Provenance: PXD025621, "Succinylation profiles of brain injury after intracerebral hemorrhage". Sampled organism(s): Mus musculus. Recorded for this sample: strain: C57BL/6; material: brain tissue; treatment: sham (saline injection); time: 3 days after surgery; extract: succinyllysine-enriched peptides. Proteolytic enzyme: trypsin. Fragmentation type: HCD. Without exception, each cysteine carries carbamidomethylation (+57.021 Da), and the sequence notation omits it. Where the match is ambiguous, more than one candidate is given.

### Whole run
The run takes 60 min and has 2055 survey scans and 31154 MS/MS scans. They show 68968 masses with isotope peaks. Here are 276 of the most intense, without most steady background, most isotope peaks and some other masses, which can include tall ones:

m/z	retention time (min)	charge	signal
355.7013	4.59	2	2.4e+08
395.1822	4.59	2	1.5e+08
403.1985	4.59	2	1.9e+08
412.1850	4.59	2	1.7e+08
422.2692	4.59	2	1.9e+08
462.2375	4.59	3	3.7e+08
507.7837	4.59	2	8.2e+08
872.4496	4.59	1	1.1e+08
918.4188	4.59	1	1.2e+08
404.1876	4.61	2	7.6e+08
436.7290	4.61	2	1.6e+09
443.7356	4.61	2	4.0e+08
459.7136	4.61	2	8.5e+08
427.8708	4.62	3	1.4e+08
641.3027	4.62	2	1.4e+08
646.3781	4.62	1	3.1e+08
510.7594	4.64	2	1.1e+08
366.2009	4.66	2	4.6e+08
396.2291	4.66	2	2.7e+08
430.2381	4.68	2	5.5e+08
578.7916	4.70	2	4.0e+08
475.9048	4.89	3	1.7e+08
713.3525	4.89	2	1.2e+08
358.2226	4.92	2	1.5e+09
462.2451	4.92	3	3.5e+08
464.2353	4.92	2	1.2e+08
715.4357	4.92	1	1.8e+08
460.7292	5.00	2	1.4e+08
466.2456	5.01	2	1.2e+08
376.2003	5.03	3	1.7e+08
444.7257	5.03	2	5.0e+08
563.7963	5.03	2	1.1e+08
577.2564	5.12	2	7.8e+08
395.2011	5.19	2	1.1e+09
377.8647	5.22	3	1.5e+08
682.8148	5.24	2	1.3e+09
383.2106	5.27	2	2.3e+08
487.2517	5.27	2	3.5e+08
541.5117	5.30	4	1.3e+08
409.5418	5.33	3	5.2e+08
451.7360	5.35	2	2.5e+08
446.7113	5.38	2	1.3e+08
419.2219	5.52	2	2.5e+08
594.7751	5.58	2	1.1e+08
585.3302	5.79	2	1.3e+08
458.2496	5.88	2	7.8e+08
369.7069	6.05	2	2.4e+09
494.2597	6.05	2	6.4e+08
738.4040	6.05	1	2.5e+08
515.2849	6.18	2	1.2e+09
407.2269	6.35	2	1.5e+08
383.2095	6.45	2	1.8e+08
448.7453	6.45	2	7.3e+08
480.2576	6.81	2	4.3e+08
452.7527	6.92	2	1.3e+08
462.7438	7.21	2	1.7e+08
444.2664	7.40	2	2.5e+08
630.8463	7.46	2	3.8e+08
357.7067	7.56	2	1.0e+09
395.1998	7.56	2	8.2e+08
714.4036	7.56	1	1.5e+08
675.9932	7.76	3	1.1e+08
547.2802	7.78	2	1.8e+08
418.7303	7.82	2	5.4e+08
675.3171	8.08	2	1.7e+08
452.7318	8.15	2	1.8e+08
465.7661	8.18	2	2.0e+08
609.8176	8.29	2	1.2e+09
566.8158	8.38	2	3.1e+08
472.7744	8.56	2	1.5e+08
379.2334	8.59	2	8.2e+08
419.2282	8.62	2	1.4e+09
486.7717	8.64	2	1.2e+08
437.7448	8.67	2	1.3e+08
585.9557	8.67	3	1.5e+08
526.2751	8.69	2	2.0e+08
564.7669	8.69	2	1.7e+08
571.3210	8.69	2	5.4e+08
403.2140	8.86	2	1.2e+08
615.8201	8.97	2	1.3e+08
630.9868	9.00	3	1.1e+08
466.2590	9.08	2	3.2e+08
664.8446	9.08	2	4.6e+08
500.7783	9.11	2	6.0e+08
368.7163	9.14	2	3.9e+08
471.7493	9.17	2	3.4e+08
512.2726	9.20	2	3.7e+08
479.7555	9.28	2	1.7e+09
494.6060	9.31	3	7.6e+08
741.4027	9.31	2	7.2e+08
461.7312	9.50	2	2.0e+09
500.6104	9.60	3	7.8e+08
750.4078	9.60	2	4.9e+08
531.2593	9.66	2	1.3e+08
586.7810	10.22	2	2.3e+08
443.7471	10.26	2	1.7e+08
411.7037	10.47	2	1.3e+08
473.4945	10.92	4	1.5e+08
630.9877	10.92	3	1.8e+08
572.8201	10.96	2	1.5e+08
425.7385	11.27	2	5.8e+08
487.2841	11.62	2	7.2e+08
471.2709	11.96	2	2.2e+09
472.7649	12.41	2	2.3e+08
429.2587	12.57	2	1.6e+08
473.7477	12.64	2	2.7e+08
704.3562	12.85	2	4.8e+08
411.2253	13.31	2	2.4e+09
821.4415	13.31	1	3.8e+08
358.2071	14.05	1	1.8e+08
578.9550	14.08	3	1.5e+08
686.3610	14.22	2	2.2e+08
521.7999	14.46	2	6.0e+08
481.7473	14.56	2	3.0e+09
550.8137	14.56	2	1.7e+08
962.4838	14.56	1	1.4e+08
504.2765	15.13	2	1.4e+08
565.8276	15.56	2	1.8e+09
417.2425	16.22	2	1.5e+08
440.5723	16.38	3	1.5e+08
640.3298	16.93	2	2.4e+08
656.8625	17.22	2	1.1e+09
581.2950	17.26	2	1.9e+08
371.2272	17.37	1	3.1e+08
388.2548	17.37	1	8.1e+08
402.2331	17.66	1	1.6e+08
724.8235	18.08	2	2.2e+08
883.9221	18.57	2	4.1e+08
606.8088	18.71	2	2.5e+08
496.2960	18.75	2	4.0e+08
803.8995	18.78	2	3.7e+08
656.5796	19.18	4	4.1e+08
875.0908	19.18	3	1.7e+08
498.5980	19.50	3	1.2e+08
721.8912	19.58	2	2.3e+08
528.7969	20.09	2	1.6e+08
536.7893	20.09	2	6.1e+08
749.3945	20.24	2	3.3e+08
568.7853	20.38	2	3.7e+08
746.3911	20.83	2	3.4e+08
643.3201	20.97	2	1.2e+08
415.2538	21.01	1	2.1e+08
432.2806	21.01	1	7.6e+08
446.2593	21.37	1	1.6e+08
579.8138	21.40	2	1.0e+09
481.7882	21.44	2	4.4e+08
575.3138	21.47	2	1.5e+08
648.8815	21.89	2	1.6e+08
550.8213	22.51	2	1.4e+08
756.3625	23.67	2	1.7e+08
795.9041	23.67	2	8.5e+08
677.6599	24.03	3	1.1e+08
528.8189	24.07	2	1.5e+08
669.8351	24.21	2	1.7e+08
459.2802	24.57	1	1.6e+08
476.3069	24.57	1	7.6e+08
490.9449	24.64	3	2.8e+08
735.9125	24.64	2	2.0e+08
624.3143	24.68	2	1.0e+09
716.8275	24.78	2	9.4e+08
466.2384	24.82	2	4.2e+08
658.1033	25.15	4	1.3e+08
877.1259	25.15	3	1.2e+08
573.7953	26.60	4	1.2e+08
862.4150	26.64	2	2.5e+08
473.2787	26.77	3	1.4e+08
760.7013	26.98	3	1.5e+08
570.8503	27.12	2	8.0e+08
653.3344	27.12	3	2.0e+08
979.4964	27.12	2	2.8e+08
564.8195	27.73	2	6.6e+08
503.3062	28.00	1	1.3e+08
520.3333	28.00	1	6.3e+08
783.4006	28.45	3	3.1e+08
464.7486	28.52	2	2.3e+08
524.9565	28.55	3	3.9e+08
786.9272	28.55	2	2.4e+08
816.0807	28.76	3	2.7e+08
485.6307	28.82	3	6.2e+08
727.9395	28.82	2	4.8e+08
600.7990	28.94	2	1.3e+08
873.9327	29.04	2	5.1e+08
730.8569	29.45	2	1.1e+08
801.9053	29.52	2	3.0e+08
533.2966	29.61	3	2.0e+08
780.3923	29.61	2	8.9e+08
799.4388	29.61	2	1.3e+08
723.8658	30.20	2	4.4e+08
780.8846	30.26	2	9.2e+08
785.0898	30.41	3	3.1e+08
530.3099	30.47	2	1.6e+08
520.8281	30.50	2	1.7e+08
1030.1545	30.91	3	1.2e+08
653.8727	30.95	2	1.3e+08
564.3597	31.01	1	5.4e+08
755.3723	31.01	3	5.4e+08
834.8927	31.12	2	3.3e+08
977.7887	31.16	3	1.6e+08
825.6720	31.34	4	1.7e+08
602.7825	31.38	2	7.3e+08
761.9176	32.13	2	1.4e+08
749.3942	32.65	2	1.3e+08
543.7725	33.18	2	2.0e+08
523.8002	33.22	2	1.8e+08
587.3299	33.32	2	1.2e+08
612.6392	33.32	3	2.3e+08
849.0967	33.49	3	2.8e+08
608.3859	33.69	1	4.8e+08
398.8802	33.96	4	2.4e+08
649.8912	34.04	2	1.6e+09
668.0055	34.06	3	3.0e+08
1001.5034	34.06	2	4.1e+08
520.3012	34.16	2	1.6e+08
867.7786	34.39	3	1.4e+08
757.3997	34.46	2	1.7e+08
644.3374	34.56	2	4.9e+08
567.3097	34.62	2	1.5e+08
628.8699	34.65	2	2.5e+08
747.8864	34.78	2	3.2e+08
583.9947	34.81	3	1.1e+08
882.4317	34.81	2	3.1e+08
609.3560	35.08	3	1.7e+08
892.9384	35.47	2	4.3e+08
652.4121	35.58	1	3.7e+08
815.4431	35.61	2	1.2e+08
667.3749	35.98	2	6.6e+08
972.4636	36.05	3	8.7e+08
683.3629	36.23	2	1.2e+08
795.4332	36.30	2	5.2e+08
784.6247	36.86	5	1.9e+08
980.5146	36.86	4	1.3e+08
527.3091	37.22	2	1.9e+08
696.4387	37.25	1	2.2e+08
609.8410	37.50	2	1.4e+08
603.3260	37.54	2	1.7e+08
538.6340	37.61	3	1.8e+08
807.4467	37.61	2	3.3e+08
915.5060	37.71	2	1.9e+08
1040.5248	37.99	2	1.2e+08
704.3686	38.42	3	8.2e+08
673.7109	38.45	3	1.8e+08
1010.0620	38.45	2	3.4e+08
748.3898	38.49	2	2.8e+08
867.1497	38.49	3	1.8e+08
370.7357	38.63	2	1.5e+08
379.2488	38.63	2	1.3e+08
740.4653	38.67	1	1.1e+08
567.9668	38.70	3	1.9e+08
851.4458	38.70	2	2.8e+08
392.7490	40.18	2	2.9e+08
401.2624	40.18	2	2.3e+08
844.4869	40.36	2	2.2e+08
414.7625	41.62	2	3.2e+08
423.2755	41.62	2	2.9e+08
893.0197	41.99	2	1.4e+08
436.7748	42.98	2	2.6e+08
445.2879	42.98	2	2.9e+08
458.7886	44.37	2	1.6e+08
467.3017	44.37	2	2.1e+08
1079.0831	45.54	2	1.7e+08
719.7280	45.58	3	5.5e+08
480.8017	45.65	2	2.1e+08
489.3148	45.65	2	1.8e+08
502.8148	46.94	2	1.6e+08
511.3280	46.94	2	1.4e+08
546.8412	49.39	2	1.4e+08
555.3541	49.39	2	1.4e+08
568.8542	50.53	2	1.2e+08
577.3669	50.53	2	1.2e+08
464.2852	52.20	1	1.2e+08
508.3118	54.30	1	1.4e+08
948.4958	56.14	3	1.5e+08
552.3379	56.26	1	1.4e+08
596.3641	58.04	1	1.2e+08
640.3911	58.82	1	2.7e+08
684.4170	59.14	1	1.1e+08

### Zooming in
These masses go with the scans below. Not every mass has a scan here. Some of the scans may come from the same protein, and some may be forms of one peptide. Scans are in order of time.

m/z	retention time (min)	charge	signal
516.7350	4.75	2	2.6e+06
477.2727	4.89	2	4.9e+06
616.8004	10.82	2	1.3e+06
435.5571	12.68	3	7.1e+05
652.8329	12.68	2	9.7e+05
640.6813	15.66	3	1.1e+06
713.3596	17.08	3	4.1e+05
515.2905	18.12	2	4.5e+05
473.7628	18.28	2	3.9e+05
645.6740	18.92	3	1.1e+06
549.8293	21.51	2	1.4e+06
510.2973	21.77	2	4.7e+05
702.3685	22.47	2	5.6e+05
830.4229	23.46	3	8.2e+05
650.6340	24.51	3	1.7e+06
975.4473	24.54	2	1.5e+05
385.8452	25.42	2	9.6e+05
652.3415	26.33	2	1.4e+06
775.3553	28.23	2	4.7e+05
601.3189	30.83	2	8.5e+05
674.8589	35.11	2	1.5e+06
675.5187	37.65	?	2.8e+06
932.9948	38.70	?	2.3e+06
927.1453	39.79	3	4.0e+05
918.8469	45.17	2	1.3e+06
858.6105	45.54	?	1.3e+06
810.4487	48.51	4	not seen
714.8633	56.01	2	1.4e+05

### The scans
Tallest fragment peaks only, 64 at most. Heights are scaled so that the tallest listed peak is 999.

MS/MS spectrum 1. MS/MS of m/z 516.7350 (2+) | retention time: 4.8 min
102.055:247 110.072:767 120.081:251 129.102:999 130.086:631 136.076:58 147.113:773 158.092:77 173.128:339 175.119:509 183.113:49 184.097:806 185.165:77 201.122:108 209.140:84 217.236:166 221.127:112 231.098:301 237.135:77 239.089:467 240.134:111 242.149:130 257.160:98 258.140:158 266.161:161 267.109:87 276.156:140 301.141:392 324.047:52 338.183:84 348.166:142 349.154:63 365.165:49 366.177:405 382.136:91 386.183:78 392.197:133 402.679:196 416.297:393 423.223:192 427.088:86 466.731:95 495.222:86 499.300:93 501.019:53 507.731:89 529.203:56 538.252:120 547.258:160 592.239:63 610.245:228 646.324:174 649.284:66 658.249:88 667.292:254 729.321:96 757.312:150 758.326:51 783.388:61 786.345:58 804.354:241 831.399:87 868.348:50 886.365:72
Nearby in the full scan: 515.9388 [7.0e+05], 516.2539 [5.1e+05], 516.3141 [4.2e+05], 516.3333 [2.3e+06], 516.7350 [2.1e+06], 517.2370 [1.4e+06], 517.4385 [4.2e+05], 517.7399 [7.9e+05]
Identified fragments:
y1: 147.113
y2: 276.156
y3: 423.223
y4: 538.252
y5: 667.292
y6: 804.354
y6 2+: 402.679
b2: 366.177
b3: 495.222
b4: 610.245
b5: 757.312
b6: 886.365
y1-H2O: 129.102
y1-NH3: 130.086
y5-H2O: 649.284
y6-H2O: 786.345
b2-H2O: 348.166
b2-NH3: 349.154
b4-H2O: 592.239
b6-H2O: 868.348
a1: 201.122
a2: 338.183
a5: 729.321
parent-H2O 2+: 507.731
int. HE: 267.109
int. HED: 382.136
int. HEDF: 529.203
imm(E): 102.055
imm(H): 110.072
imm(F): 120.081
Leading candidate: K[Succinyl]HEDFEK
Certainty: 0.99
From: Spectrin alpha chain, non-erythrocytic 1 (Sptan1, P16546)

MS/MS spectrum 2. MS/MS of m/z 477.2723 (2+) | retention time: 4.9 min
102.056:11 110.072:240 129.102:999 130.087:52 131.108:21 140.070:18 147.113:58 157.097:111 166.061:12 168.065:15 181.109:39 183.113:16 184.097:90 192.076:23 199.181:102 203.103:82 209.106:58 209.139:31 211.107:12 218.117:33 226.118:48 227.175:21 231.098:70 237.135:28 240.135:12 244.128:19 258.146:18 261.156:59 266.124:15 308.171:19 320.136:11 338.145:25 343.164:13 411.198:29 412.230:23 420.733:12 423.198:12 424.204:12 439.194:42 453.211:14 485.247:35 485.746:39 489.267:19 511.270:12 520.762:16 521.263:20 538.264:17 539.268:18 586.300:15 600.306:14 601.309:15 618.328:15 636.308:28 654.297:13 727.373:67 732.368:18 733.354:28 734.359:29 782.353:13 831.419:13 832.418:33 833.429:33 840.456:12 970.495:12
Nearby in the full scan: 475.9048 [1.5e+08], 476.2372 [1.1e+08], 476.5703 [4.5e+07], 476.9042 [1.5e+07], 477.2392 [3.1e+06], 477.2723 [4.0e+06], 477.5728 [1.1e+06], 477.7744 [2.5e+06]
Identified fragments:
y1: 147.113
y3: 412.230
y5: 727.373
y6: 840.456
y6 2+: 420.733
b2: 227.175
y1-H2O: 129.102
y1-NH3: 130.087
y2-NH3: 258.146
a2: 199.181
imm(H): 110.072
Leading candidate: LLSK[Succinyl]HQK
Certainty: 0.40
From: a variant or close relative of Spectrin alpha chain, non-erythrocytic 1 (Sptan1, P16546), if the peptide is right

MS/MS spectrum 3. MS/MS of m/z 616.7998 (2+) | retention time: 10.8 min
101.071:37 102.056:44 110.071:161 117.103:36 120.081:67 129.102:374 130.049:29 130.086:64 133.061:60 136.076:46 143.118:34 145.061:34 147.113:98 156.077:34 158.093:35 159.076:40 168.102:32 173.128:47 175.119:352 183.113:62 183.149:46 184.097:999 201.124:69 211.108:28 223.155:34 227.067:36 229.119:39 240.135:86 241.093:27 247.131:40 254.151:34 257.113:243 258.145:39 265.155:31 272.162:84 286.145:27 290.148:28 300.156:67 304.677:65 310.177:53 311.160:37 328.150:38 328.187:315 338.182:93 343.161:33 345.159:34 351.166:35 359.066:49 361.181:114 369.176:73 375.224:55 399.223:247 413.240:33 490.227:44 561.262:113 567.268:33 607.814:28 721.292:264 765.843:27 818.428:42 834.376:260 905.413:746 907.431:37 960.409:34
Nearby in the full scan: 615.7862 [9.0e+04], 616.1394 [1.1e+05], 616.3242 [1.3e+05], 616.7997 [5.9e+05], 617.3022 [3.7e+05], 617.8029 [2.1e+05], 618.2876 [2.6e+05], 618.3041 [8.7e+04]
Identified fragments:
y1: 175.119
y2: 290.148
y3: 361.181
y4: 490.227
y5: 561.262
y6: 721.292
y7: 834.376
y8: 905.413
y9 2+: 567.268
b2: 328.187
b3: 399.223
y1-NH3: 158.093
b2-H2O: 310.177
b2-NH3: 311.160
int. K[Succinyl]A-CO: 272.162
int. K[Succinyl]A: 300.156
int. ALC: 345.159
int. K[Succinyl]AL: 413.240
imm(E): 102.056
Leading candidate: VK[Succinyl]ALCAEADR
Certainty: 0.99
From: Spectrin alpha chain, non-erythrocytic 1 (Sptan1, P16546)

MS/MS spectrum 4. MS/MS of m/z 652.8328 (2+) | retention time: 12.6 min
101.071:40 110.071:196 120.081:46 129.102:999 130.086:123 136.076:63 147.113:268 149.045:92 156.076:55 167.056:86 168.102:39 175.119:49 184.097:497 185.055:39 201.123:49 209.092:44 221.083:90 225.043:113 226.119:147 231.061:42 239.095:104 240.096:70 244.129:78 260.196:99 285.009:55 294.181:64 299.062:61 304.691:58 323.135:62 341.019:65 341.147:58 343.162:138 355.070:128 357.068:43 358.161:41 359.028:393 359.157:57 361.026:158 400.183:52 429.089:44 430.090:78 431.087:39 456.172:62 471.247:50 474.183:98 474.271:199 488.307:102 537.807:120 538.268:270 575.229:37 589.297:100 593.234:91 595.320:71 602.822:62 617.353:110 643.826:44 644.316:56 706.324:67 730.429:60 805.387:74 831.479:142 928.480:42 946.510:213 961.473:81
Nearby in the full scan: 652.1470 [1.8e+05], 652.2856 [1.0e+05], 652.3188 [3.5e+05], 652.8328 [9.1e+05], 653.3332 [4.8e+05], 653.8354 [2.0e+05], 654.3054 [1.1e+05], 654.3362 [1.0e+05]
Identified fragments:
y1: 147.113
y2: 260.196
y3: 488.307
y4: 617.353
y5: 730.429
y6: 831.479
y7: 946.510
y8 2+: 537.807
y9 2+: 595.320
b2: 231.061
b3: 359.157
b4: 474.183
b5: 575.229
y1-H2O: 129.102
y1-NH3: 130.086
b3-H2O: 341.147
b4-H2O: 456.172
parent-H2O 2+: 643.826
parent-NH3 2+: 644.316
int. IEK[Succinyl]: 471.247
Leading candidate: DDKDTIEK[Succinyl]LK
Certainty: 0.99
From: Ras-related C3 botulinum toxin substrate 1 (Rac1, P63001) (or a close relative)

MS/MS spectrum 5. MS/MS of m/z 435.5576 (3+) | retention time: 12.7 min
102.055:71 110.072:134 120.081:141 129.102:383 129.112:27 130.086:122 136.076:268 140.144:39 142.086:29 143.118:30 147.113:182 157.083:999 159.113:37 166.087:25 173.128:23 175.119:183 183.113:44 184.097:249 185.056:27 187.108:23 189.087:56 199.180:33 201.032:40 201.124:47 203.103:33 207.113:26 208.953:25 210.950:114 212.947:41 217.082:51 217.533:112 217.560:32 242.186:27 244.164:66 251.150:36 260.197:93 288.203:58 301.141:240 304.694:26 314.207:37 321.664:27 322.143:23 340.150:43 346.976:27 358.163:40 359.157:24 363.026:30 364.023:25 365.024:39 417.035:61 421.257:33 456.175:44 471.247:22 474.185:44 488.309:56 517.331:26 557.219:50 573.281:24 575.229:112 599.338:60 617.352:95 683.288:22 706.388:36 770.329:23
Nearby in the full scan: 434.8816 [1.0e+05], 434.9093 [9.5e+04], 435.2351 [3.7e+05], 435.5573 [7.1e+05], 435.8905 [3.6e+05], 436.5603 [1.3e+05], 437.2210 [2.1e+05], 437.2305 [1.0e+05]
Same neutral mass as scan 4, in a different charge state and at about the same time. Recurring here: scan 4's b3, b4, b5, y1, y2, y3 and y4.
Identified fragments:
y1: 147.113
y2: 260.197
y3: 488.309
y4: 617.352
b3: 359.157
b4: 474.185
b5: 575.229
y1-H2O: 129.102
y1-NH3: 130.086
y2-H2O: 242.186
y4-H2O: 599.338
b4-H2O: 456.175
b5-H2O: 557.219
imm(E): 102.055
Leading candidate: DDKDTIEK[Succinyl]LK
Certainty: 0.99
From: Ras-related C3 botulinum toxin substrate 1 (Rac1, P63001) (or a close relative)

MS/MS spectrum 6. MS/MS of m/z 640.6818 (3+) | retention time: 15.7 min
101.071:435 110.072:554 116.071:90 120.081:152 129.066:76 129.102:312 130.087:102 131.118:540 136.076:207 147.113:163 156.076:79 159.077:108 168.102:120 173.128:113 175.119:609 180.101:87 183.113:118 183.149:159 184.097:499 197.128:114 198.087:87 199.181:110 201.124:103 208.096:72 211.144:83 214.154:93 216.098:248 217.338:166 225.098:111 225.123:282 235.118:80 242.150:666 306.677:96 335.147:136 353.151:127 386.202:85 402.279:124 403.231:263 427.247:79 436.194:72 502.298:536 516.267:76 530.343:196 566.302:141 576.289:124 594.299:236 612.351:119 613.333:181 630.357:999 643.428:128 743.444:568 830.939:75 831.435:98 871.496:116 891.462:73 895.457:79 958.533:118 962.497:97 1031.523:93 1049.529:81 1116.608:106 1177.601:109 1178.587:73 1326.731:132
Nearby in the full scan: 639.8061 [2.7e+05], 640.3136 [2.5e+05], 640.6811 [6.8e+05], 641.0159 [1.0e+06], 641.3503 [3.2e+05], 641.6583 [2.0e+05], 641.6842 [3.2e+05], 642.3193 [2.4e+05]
Identified fragments:
y1: 175.119
y2: 403.231
y3: 502.298
y4: 630.357
y5: 743.444
y6: 871.496
y7: 958.533
y9: 1116.608
y11: 1326.731
b2: 242.150
b5: 594.299
b8: 891.462
b9: 962.497
b10: 1049.529
b11: 1177.601
y2-NH3: 386.202
y4-NH3: 613.333
y14-H2O 2+: 830.939
y14-NH3 2+: 831.435
y15-NH3 2+: 895.457
b2-NH3: 225.123
b5-H2O: 576.289
b10-H2O: 1031.523
b10-H2O 2+: 516.267
a2: 214.154
a5: 566.302
int. SA: 159.077
int. LS-CO: 173.128
int. LS-H2O: 183.113
int. PL-CO: 183.149
int. QS-H2O: 198.087
int. LS: 201.124
int. PL: 211.144
int. QS: 216.098
int. SH: 225.098
int. HP: 235.118
imm(Q): 101.071
imm(H): 110.072
Leading candidate: LQQSHPLSASQIQVK[Succinyl]R
Certainty: 0.99
From: Spectrin alpha chain, non-erythrocytic 1 (Sptan1, P16546)

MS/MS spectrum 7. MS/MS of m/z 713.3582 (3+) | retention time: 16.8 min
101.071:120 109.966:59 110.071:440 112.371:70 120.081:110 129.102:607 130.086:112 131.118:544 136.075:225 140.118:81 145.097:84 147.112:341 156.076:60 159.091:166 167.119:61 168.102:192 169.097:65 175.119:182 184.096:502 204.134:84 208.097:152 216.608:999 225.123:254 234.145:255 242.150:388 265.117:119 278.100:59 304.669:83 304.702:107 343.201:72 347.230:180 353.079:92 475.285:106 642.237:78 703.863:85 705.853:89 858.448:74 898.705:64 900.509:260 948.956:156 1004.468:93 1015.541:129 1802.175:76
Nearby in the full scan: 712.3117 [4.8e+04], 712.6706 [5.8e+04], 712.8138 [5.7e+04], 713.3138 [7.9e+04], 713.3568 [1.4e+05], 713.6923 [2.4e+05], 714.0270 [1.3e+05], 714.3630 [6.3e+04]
Identified fragments:
y1: 147.112
y2: 234.145
y3: 347.230
y4: 475.285
y8: 900.509
y9: 1015.541
y17 2+: 948.956
b2: 242.150
b3: 343.201
y1-H2O: 129.102
y1-NH3: 130.086
y18-NH3 2+: 1004.468
b2-NH3: 225.123
imm(Q): 101.071
imm(Y): 136.075
Leading candidate: LQTASDESYKDPTNIQLSK
Certainty: 0.90
From: a variant or close relative of Spectrin alpha chain, non-erythrocytic 1 (Sptan1, P16546)

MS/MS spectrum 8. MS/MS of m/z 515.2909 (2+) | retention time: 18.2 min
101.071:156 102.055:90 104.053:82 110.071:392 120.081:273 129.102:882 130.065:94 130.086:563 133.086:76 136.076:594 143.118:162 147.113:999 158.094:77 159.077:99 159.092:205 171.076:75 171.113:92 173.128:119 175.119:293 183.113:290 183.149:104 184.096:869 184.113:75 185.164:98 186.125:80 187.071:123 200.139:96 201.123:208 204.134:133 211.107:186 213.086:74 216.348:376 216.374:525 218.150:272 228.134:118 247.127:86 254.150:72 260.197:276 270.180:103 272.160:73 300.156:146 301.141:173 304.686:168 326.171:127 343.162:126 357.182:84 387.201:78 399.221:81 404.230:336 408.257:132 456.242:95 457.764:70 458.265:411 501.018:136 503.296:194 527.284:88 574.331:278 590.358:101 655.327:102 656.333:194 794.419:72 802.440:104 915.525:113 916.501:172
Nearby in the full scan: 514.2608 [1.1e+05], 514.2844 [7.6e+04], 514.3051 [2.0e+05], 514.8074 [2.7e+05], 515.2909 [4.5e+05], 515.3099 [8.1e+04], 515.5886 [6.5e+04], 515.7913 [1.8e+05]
Identified fragments:
y1: 147.113
y2: 218.150
y3: 404.230
y4: 503.296
y5: 574.331
y6: 802.440
y7: 916.501
b2: 228.134
b3: 456.242
b4: 527.284
y1-H2O: 129.102
y1-NH3: 130.086
y2-NH3: 201.123
y3-NH3: 387.201
b2-NH3: 211.107
b6-H2O: 794.419
a2: 200.139
int. K[Succinyl]AV: 399.221
imm(W): 159.092
Leading candidate: LNK[Succinyl]AVWAK
Certainty: 0.99
From: Large ribosomal subunit protein eL31 (Rpl31, P62900)

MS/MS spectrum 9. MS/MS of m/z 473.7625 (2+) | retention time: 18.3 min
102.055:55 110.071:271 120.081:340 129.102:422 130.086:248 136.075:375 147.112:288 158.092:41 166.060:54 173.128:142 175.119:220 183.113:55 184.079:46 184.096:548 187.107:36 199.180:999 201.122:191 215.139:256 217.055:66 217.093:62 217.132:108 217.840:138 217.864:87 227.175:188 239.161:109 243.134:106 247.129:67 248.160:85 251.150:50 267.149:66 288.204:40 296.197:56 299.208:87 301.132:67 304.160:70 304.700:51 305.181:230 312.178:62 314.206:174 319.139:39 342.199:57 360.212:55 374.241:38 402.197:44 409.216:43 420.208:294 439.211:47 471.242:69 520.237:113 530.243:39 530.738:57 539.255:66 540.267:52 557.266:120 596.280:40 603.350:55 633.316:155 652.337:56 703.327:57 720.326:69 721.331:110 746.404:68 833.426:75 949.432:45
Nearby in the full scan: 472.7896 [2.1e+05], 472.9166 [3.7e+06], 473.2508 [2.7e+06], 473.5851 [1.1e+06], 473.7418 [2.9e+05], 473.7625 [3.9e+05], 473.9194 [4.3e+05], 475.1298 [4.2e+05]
Identified fragments:
y1: 175.119
y2: 304.160
y4: 520.237
y5: 633.316
y6: 746.404
y7: 833.426
b2: 201.122
b3: 314.206
y1-NH3: 158.092
b2-H2O: 183.113
b3-H2O: 296.197
a2: 173.128
imm(E): 102.055
Leading candidate: LSILSEER
Certainty: 0.99
From: Spectrin alpha chain, non-erythrocytic 1 (Sptan1, P16546)

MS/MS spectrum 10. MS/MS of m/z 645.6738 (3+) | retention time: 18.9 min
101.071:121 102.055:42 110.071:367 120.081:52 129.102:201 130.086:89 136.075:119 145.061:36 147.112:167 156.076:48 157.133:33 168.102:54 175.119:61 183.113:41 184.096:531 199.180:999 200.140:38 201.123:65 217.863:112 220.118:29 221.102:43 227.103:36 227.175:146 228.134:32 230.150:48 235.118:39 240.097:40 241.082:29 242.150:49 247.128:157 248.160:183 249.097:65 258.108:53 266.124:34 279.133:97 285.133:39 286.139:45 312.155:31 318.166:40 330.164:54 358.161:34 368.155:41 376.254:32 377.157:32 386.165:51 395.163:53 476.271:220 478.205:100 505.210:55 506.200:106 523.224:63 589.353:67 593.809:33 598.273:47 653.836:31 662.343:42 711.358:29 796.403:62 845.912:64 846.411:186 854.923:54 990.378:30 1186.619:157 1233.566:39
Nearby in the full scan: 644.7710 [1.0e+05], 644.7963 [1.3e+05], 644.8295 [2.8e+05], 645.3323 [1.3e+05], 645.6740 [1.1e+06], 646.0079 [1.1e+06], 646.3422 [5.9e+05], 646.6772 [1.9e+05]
Identified fragments:
y1: 147.112
y2: 248.160
y3: 476.271
y4: 589.353
y9: 1186.619
y9 2+: 593.809
y10 2+: 662.343
y13 2+: 854.923
b2: 227.175
b10: 1233.566
y1-H2O: 129.102
y1-NH3: 130.086
y2-H2O: 230.150
y10-NH3 2+: 653.836
y13-H2O 2+: 845.912
y13-NH3 2+: 846.411
a2: 199.180
int. PE: 227.103
int. HP: 235.118
int. QE-H2O: 240.097
int. IQ: 242.150
int. QE: 258.108
int. QH: 266.124
int. K[Succinyl]T-H2O: 312.155
int. K[Succinyl]T: 330.164
int. QEQ-H2O: 368.155
int. QEQ: 386.165
int. QEQH: 523.224
int. PEEEL: 598.273
int. PEEELI: 711.358
imm(Q): 101.071
imm(E): 102.055
imm(H): 110.071
Leading candidate: LIQEQHPEEELIK[Succinyl]TK
Certainty: 0.99
From: Spectrin alpha chain, non-erythrocytic 1 (Sptan1, P16546)

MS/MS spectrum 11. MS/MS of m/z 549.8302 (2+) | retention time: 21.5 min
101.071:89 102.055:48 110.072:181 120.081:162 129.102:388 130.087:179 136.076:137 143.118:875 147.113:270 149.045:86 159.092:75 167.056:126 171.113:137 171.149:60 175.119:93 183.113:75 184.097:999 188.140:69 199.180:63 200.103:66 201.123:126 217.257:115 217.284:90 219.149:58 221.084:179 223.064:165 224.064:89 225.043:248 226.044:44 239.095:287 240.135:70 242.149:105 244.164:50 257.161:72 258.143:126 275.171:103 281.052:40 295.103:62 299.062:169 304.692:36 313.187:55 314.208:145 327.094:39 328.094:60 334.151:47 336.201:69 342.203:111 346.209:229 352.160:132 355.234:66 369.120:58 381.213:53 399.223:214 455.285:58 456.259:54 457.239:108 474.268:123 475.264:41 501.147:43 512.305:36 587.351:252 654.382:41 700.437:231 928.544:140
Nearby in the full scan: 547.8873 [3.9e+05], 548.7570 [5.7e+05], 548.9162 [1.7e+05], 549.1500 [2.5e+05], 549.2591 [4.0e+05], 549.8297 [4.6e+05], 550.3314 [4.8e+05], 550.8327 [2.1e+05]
Identified fragments:
y1: 147.113
y2: 275.171
y3: 346.209
y4: 474.268
y5: 587.351
y6: 700.437
y7: 928.544
b2: 171.113
b3: 399.223
b4: 512.305
y1-H2O: 129.102
y1-NH3: 130.087
y2-H2O: 257.161
y2-NH3: 258.143
y4-NH3: 457.239
y7-NH3 2+: 456.259
b3-H2O: 381.213
a2: 143.118
int. LQA: 313.187
int. LLQ: 355.234
int. IK[Succinyl]L: 455.285
imm(Q): 101.071
Leading candidate: GIK[Succinyl]LLQAQK
Certainty: 0.99
From: Spectrin alpha chain, non-erythrocytic 1 (Sptan1, P16546)

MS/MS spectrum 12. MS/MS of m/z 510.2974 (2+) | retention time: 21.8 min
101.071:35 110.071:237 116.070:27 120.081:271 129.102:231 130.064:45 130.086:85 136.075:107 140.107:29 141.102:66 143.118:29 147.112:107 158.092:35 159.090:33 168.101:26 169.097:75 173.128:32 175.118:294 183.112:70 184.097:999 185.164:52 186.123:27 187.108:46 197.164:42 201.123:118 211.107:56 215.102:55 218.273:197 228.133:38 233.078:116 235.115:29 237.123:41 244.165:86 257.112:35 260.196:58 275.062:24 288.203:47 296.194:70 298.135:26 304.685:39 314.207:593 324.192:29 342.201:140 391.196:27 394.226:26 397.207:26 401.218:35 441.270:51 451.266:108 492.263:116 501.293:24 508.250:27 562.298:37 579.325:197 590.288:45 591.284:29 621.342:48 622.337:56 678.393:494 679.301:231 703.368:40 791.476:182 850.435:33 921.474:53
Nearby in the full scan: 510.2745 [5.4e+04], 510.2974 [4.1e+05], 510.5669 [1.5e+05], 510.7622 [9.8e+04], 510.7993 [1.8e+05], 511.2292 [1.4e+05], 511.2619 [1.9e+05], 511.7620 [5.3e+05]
Identified fragments:
y1: 175.118
y2: 288.203
y3: 451.266
y4: 579.325
y5: 678.393
y6: 791.476
b2: 342.201
b3: 441.270
y1-NH3: 158.092
y4-NH3: 562.298
b2-H2O: 324.192
a1: 201.123
a2: 314.207
parent-H2O 2+: 501.293
int. VQY: 391.196
imm(Q): 101.071
imm(Y): 136.075
Leading candidate: K[Succinyl]LVQYLR
Certainty: 0.90
From: Spectrin alpha chain, non-erythrocytic 1 (Sptan1, P16546)

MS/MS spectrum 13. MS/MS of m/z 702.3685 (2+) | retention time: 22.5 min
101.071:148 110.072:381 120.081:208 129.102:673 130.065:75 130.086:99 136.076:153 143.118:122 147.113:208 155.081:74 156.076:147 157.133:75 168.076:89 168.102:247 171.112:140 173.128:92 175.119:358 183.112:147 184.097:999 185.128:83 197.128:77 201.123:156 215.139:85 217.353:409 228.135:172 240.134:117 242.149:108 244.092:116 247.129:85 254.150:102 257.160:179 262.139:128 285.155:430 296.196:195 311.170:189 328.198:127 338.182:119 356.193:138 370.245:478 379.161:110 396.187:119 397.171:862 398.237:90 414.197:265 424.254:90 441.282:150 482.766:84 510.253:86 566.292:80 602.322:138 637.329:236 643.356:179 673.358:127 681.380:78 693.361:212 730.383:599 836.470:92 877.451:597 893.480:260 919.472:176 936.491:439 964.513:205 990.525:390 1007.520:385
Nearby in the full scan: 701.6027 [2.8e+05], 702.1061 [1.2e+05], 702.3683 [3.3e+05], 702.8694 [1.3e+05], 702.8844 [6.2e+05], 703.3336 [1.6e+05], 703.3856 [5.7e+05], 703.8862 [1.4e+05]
Identified fragments:
y1: 175.119
y5: 602.322
y6: 673.358
y7: 730.383
y8: 877.451
b3: 414.197
b2-H2O: 168.076
b3-H2O: 396.187
b3-NH3: 397.171
b4-NH3: 510.253
a1: 101.071
parent-H2O 2+: 693.361
imm(F): 120.081
Leading candidate: QGK[Succinyl]LFGAAEVQR
Certainty: 0.99
From: Spectrin alpha chain, non-erythrocytic 1 (Sptan1, P16546)

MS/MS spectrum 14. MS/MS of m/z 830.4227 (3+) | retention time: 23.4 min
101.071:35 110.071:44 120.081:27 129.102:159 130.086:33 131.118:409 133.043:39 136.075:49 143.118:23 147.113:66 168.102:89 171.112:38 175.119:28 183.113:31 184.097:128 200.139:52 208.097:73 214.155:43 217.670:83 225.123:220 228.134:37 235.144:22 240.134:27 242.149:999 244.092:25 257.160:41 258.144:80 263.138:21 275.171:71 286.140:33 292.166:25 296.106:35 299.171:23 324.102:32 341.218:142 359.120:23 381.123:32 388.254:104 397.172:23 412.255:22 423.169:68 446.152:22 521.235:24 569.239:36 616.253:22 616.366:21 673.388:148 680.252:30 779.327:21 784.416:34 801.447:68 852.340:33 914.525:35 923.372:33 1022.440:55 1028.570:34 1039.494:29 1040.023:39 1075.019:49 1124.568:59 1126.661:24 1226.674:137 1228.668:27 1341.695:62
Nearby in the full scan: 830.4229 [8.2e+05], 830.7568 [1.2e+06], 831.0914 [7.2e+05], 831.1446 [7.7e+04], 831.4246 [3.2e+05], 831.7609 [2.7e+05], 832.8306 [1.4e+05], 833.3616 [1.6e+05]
Identified fragments:
y1: 147.113
y2: 275.171
y3: 388.254
y4: 616.366
y5: 673.388
y6: 801.447
y7: 914.525
y8: 1028.570
y10: 1226.674
y11: 1341.695
y17 2+: 1039.494
y18 2+: 1075.019
y19 2+: 1124.568
b2: 242.149
b3: 341.218
b4: 412.255
y1-H2O: 129.102
y1-NH3: 130.086
y2-H2O: 257.160
y2-NH3: 258.144
y6-NH3: 784.416
b2-NH3: 225.123
a2: 214.155
int. VA-CO: 143.118
int. VA: 171.112
int. QV-CO: 200.139
int. QV: 228.134
int. EN: 244.092
int. GK[Succinyl]: 286.140
int. YK: 292.166
int. QVA: 299.171
int. DEN: 359.120
int. SDEN: 446.152
int. NYKD: 521.235
imm(Q): 101.071
imm(Y): 136.075
Leading candidate: LQVASDENYKDPTNLQGK[Succinyl]LQK
Certainty: 0.99
From: Spectrin alpha chain, non-erythrocytic 1 (Sptan1, P16546)

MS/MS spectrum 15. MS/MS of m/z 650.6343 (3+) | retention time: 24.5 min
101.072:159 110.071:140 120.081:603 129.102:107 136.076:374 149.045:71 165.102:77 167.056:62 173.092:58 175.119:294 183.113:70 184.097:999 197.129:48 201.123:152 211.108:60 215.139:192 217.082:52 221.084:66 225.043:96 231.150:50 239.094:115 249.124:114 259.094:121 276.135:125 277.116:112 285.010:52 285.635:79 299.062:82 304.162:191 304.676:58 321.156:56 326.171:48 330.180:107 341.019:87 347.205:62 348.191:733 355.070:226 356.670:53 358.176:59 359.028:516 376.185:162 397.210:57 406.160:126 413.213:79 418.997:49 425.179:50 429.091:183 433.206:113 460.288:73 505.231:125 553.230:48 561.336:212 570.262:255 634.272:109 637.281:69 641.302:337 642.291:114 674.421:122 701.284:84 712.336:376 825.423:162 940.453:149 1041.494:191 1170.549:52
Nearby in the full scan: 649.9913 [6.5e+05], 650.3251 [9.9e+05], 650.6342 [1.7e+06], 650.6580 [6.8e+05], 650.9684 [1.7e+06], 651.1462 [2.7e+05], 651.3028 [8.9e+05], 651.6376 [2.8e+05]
Identified fragments:
y1: 175.119
y2: 304.162
y3: 433.206
y4: 570.262
y4 2+: 285.635
y5: 641.302
y5 2+: 321.156
y6: 712.336
y6 2+: 356.670
y7: 825.423
y7 2+: 413.213
y8: 940.453
y9: 1041.494
b2: 376.185
b3: 505.231
b4: 634.272
y4-NH3: 553.230
b2-H2O: 358.176
a1: 201.123
a2: 348.191
int. TD: 217.082
int. FE-CO: 249.124
int. EE: 259.094
int. FQ: 276.135
int. FE: 277.116
int. FEE: 406.160
imm(Q): 101.072
imm(H): 110.071
imm(F): 120.081
Leading candidate: K[Succinyl]FEEFQTDLAAHEER
Certainty: 0.99
From: Spectrin alpha chain, non-erythrocytic 1 (Sptan1, P16546)
Probable co-eluting peptide: QSNNKYMASSYLTLTAR (3+, m/z 649.99): y3 347.205, y4 460.288, y5 561.336, y6 674.421

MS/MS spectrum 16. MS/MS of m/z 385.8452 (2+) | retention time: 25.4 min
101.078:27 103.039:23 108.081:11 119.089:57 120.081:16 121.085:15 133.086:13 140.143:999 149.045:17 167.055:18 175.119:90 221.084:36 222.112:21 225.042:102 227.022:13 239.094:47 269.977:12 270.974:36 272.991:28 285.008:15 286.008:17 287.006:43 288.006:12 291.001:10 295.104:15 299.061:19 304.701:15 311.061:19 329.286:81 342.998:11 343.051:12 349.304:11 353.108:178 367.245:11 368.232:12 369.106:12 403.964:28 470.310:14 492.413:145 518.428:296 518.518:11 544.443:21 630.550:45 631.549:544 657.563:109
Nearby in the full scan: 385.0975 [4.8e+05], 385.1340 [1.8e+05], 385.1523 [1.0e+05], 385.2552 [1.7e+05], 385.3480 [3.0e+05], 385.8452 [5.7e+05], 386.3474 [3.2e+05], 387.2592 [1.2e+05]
Identified fragments: no ion series assigned
Leading candidate: none found

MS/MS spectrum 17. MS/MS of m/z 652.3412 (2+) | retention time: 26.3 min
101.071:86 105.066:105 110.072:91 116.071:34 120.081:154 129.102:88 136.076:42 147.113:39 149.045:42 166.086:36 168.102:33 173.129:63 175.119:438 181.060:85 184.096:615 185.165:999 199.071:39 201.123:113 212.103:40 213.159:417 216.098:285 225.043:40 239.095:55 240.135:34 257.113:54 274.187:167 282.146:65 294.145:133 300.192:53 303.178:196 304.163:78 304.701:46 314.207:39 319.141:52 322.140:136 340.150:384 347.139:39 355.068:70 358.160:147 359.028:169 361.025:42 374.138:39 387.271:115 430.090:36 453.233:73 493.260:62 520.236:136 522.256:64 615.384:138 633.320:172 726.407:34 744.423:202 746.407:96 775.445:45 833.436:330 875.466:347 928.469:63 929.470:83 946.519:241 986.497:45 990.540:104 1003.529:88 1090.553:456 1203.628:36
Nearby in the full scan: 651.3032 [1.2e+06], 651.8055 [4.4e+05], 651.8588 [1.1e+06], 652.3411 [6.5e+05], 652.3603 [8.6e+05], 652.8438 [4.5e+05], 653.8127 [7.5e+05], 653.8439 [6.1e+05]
Compared with scan 9, the neutral mass is about 357.16 Da heavier. Recurring here: that scan's y1, y2, y4, y5, y6 and y7.
Identified fragments:
y1: 175.119
y2: 304.163
y4: 520.236
y5: 633.320
y6: 746.407
y7: 833.436
y8: 946.519
b2: 358.160
b2-H2O: 340.150
b3-H2O: 453.233
int. LSI: 314.207
Leading candidate: EK[Succinyl]LSILSEER
Certainty: 0.99
From: Spectrin alpha chain, non-erythrocytic 1 (Sptan1, P16546)

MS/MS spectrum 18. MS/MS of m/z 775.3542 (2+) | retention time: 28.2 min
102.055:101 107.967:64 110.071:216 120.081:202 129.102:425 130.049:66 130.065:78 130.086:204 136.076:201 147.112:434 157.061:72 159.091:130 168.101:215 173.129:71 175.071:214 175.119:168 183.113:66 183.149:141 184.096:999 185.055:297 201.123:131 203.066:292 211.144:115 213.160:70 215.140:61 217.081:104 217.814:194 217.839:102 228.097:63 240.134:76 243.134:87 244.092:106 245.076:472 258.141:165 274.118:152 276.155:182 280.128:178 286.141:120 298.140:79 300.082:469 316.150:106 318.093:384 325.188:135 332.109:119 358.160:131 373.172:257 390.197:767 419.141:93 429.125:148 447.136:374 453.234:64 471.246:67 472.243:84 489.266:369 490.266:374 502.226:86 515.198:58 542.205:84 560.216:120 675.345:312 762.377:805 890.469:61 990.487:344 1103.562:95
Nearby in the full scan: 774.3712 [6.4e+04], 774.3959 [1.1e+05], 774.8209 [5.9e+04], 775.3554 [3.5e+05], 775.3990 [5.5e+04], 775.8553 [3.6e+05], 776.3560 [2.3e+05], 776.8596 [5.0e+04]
Identified fragments:
y1: 147.112
y2: 276.155
y3: 390.197
y4: 489.266
y5: 675.345
y6: 762.377
y7: 990.487
y8: 1103.562
b2: 203.066
b3: 318.093
b4: 447.136
b5: 560.216
y1-H2O: 129.102
y1-NH3: 130.086
y2-H2O: 258.141
y3-NH3: 373.172
y4-NH3: 472.243
b2-H2O: 185.055
b3-H2O: 300.082
b4-H2O: 429.125
b5-H2O: 542.205
a2: 175.071
a4: 419.141
int. EL-CO: 215.140
int. DE-CO: 217.081
int. EL: 243.134
int. NE: 244.092
int. DE: 245.076
int. SW: 274.118
int. K[Succinyl]S-H2O: 298.140
int. K[Succinyl]S: 316.150
int. SDE: 332.109
int. DEL: 358.160
int. ELK[Succinyl]-H2O: 453.234
int. ELK[Succinyl]: 471.246
int. K[Succinyl]SW: 502.226
imm(E): 102.055
imm(W): 159.091
Leading candidate: DSDELK[Succinyl]SWVNEK
Certainty: 0.99
From: Spectrin alpha chain, non-erythrocytic 1 (Sptan1, P16546)

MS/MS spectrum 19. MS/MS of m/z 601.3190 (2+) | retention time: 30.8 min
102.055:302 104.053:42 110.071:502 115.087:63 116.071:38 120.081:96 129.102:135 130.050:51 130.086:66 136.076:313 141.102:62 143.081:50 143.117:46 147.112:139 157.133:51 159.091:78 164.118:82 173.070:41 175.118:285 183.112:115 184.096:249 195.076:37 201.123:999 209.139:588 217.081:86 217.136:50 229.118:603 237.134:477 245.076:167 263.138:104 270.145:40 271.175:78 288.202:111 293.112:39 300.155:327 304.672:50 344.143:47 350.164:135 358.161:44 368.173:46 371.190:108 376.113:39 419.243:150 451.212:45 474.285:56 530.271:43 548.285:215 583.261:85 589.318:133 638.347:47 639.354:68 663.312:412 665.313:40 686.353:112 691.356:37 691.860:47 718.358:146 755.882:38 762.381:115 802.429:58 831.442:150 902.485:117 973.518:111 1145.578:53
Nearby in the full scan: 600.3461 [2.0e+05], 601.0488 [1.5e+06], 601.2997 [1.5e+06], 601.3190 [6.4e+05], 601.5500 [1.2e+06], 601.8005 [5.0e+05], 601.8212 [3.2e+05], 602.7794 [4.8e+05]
Identified fragments:
y1: 147.112
y3: 474.285
y4: 589.318
y5: 718.358
y6: 831.442
y7: 902.485
y8: 973.518
b2: 229.118
b3: 300.155
b4: 371.190
y1-H2O: 129.102
y1-NH3: 130.086
a2: 201.123
int. LED: 358.161
imm(E): 102.055
Leading candidate: DLAALEDK[Succinyl]VK
Certainty: 0.99
From: Spectrin alpha chain, non-erythrocytic 1 (Sptan1, P16546)

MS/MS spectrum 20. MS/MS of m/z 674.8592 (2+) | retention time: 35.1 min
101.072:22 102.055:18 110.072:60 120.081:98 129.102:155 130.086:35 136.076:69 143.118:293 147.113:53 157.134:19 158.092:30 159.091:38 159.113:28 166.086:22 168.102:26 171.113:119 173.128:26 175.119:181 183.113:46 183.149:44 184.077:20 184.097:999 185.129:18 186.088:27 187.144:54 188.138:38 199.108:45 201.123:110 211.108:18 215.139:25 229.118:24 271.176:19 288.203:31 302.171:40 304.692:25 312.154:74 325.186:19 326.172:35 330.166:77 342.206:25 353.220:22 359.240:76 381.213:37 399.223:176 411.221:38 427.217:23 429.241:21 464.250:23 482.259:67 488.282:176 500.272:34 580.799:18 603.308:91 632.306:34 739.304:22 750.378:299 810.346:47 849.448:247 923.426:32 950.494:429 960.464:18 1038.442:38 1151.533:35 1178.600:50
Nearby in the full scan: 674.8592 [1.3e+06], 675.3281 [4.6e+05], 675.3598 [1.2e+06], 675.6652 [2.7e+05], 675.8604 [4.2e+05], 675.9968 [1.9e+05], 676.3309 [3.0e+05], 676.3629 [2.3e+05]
Identified fragments:
y1: 175.119
y2: 288.203
y3: 359.240
y4: 488.282
y5: 603.308
y6: 750.378
y7: 849.448
y8: 950.494
y9: 1178.600
b2: 171.113
b3: 399.223
b4: 500.272
y1-NH3: 158.092
y2-NH3: 271.176
y9-H2O 2+: 580.799
b3-H2O: 381.213
b4-H2O: 482.259
a2: 143.118
int. AI-CO: 157.134
int. TV-CO: 173.128
int. TV-H2O: 183.113
int. AI: 185.129
int. TV: 201.123
int. K[Succinyl]T-CO: 302.171
int. K[Succinyl]T-H2O: 312.154
int. K[Succinyl]T: 330.166
imm(E): 102.055
imm(F): 120.081
Leading candidate: GLK[Succinyl]TVFDEAIR
Certainty: 0.99
From: Ras-related C3 botulinum toxin substrate 1 (Rac1, P63001) (or a close relative)

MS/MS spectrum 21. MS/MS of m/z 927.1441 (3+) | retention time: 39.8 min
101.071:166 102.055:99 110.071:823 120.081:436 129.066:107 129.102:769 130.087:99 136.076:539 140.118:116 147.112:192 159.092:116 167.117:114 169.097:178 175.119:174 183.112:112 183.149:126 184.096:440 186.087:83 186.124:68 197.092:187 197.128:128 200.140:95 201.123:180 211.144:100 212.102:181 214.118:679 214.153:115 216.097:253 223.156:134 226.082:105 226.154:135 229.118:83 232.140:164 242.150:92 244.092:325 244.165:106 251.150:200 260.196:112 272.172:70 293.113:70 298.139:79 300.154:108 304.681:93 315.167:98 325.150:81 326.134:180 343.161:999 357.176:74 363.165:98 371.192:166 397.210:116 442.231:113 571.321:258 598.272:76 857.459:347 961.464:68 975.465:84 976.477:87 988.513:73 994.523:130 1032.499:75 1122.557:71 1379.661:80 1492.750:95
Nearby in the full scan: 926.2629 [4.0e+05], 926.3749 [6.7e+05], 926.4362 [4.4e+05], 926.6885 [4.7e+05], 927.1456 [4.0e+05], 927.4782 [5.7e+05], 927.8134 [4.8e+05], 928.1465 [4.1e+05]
Identified fragments:
y1: 147.112
y2: 260.196
y7: 857.459
y8: 994.523
y9: 1122.557
y11: 1379.661
y12: 1492.750
y16 2+: 988.513
b2: 214.118
b3: 343.161
b4: 442.231
y1-H2O: 129.102
y1-NH3: 130.087
b2-NH3: 197.092
b3-H2O: 325.150
b3-NH3: 326.134
a2: 186.124
a3: 315.167
int. EV-CO: 201.123
int. IQ-CO: 214.153
int. SQ: 216.097
int. NE-H2O: 226.082
int. EV: 229.118
int. IQ: 242.150
int. NE: 244.092
int. AK[Succinyl]: 300.154
int. SQF: 363.165
int. AAK[Succinyl]: 371.192
int. PEEEL: 598.272
imm(Q): 101.071
imm(E): 102.055
imm(H): 110.071
imm(F): 120.081
Leading candidate: VNEVSQFAAK[Succinyl]LIQEQHPEEELIK
Certainty: 0.99
From: Spectrin alpha chain, non-erythrocytic 1 (Sptan1, P16546)

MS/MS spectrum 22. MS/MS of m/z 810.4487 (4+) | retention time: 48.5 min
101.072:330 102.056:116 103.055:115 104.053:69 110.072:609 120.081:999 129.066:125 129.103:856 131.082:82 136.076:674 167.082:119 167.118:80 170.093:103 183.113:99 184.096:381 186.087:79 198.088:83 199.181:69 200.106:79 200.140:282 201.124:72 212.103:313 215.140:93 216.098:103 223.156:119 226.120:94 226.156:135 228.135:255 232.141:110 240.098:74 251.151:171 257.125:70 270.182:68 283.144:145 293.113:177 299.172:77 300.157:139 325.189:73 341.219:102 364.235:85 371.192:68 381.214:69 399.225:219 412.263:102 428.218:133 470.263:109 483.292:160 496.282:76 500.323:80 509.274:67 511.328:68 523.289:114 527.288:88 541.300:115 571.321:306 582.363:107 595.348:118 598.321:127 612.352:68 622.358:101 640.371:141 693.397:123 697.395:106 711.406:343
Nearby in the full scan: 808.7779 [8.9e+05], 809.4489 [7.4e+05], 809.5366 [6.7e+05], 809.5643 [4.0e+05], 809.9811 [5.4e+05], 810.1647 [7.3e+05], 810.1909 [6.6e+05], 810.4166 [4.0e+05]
Identified fragments: no ion series assigned
Leading candidate: unassigned

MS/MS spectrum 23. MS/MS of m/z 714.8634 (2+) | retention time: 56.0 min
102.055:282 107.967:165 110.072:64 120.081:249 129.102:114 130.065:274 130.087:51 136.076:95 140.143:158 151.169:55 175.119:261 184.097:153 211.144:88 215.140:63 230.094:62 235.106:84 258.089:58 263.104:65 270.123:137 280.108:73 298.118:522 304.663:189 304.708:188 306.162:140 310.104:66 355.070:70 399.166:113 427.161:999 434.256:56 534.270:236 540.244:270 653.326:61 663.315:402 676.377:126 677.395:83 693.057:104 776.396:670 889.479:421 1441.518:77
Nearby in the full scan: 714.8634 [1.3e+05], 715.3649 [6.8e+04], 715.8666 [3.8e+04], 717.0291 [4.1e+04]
Identified fragments:
y1: 175.119
y2: 306.162
y3: 534.270
y4: 663.315
y5: 776.396
y6: 889.479
b2: 298.118
b3: 427.161
b4: 540.244
b5: 653.326
b2-H2O: 280.108
a2: 270.123
a3: 399.166
imm(E): 102.055
Leading candidate: [Gln->pyro-Glu]-QWELLLEK[Succinyl]MR
Certainty: 0.99
From: Spectrin alpha chain, non-erythrocytic 1 (Sptan1, P16546)

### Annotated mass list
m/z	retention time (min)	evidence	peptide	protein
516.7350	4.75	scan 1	K[Succinyl]HEDFEK	Sptan1
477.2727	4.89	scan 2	LLSK[Succinyl]HQK (only a guess)	a variant or close relative of Sptan1, if the peptide is right
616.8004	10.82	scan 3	VK[Succinyl]ALCAEADR	Sptan1
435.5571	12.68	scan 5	DDKDTIEK[Succinyl]LK	Rac1 (or a close relative)
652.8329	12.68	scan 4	DDKDTIEK[Succinyl]LK	Rac1 (or a close relative)
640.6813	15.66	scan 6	LQQSHPLSASQIQVK[Succinyl]R	Sptan1
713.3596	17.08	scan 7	LQTASDESYKDPTNIQLSK	a variant or close relative of Sptan1
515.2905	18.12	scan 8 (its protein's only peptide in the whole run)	LNK[Succinyl]AVWAK	Rpl31 (rests on one peptide)
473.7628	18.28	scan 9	LSILSEER	Sptan1
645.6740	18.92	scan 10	LIQEQHPEEELIK[Succinyl]TK	Sptan1
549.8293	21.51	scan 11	GIK[Succinyl]LLQAQK	Sptan1
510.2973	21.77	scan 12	K[Succinyl]LVQYLR	Sptan1
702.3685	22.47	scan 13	QGK[Succinyl]LFGAAEVQR	Sptan1
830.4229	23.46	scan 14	LQVASDENYKDPTNLQGK[Succinyl]LQK	Sptan1
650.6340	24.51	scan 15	K[Succinyl]FEEFQTDLAAHEER	Sptan1
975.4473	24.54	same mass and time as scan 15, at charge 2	K[Succinyl]FEEFQTDLAAHEER	Sptan1
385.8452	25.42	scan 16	unknown	-
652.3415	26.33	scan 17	EK[Succinyl]LSILSEER	Sptan1
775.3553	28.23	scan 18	DSDELK[Succinyl]SWVNEK	Sptan1
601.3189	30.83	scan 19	DLAALEDK[Succinyl]VK	Sptan1
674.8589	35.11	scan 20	GLK[Succinyl]TVFDEAIR	Rac1 (or a close relative)
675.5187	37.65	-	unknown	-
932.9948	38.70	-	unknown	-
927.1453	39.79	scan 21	VNEVSQFAAK[Succinyl]LIQEQHPEEELIK	Sptan1
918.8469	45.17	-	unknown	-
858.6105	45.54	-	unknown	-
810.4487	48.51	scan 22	unknown	-
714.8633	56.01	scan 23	[Gln->pyro-Glu]-QWELLLEK[Succinyl]MR	Sptan1

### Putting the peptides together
- Scans 1, 3, 6, 7, 9, 10, 11, 12, 13, 14, 15, 17, 18, 19, 21 and 23: 16 peptides of Spectrin alpha chain, non-erythrocytic 1 (Sptan1, P16546) or of its close relatives. Scan 2 may belong here too.
- Scans 4, 5 and 20: 2 peptides of Ras-related C3 botulinum toxin substrate 1 (Rac1, P63001). These scans cover residues 121-130 and 164-174 of its 192 residues. Each could also come from a close relative.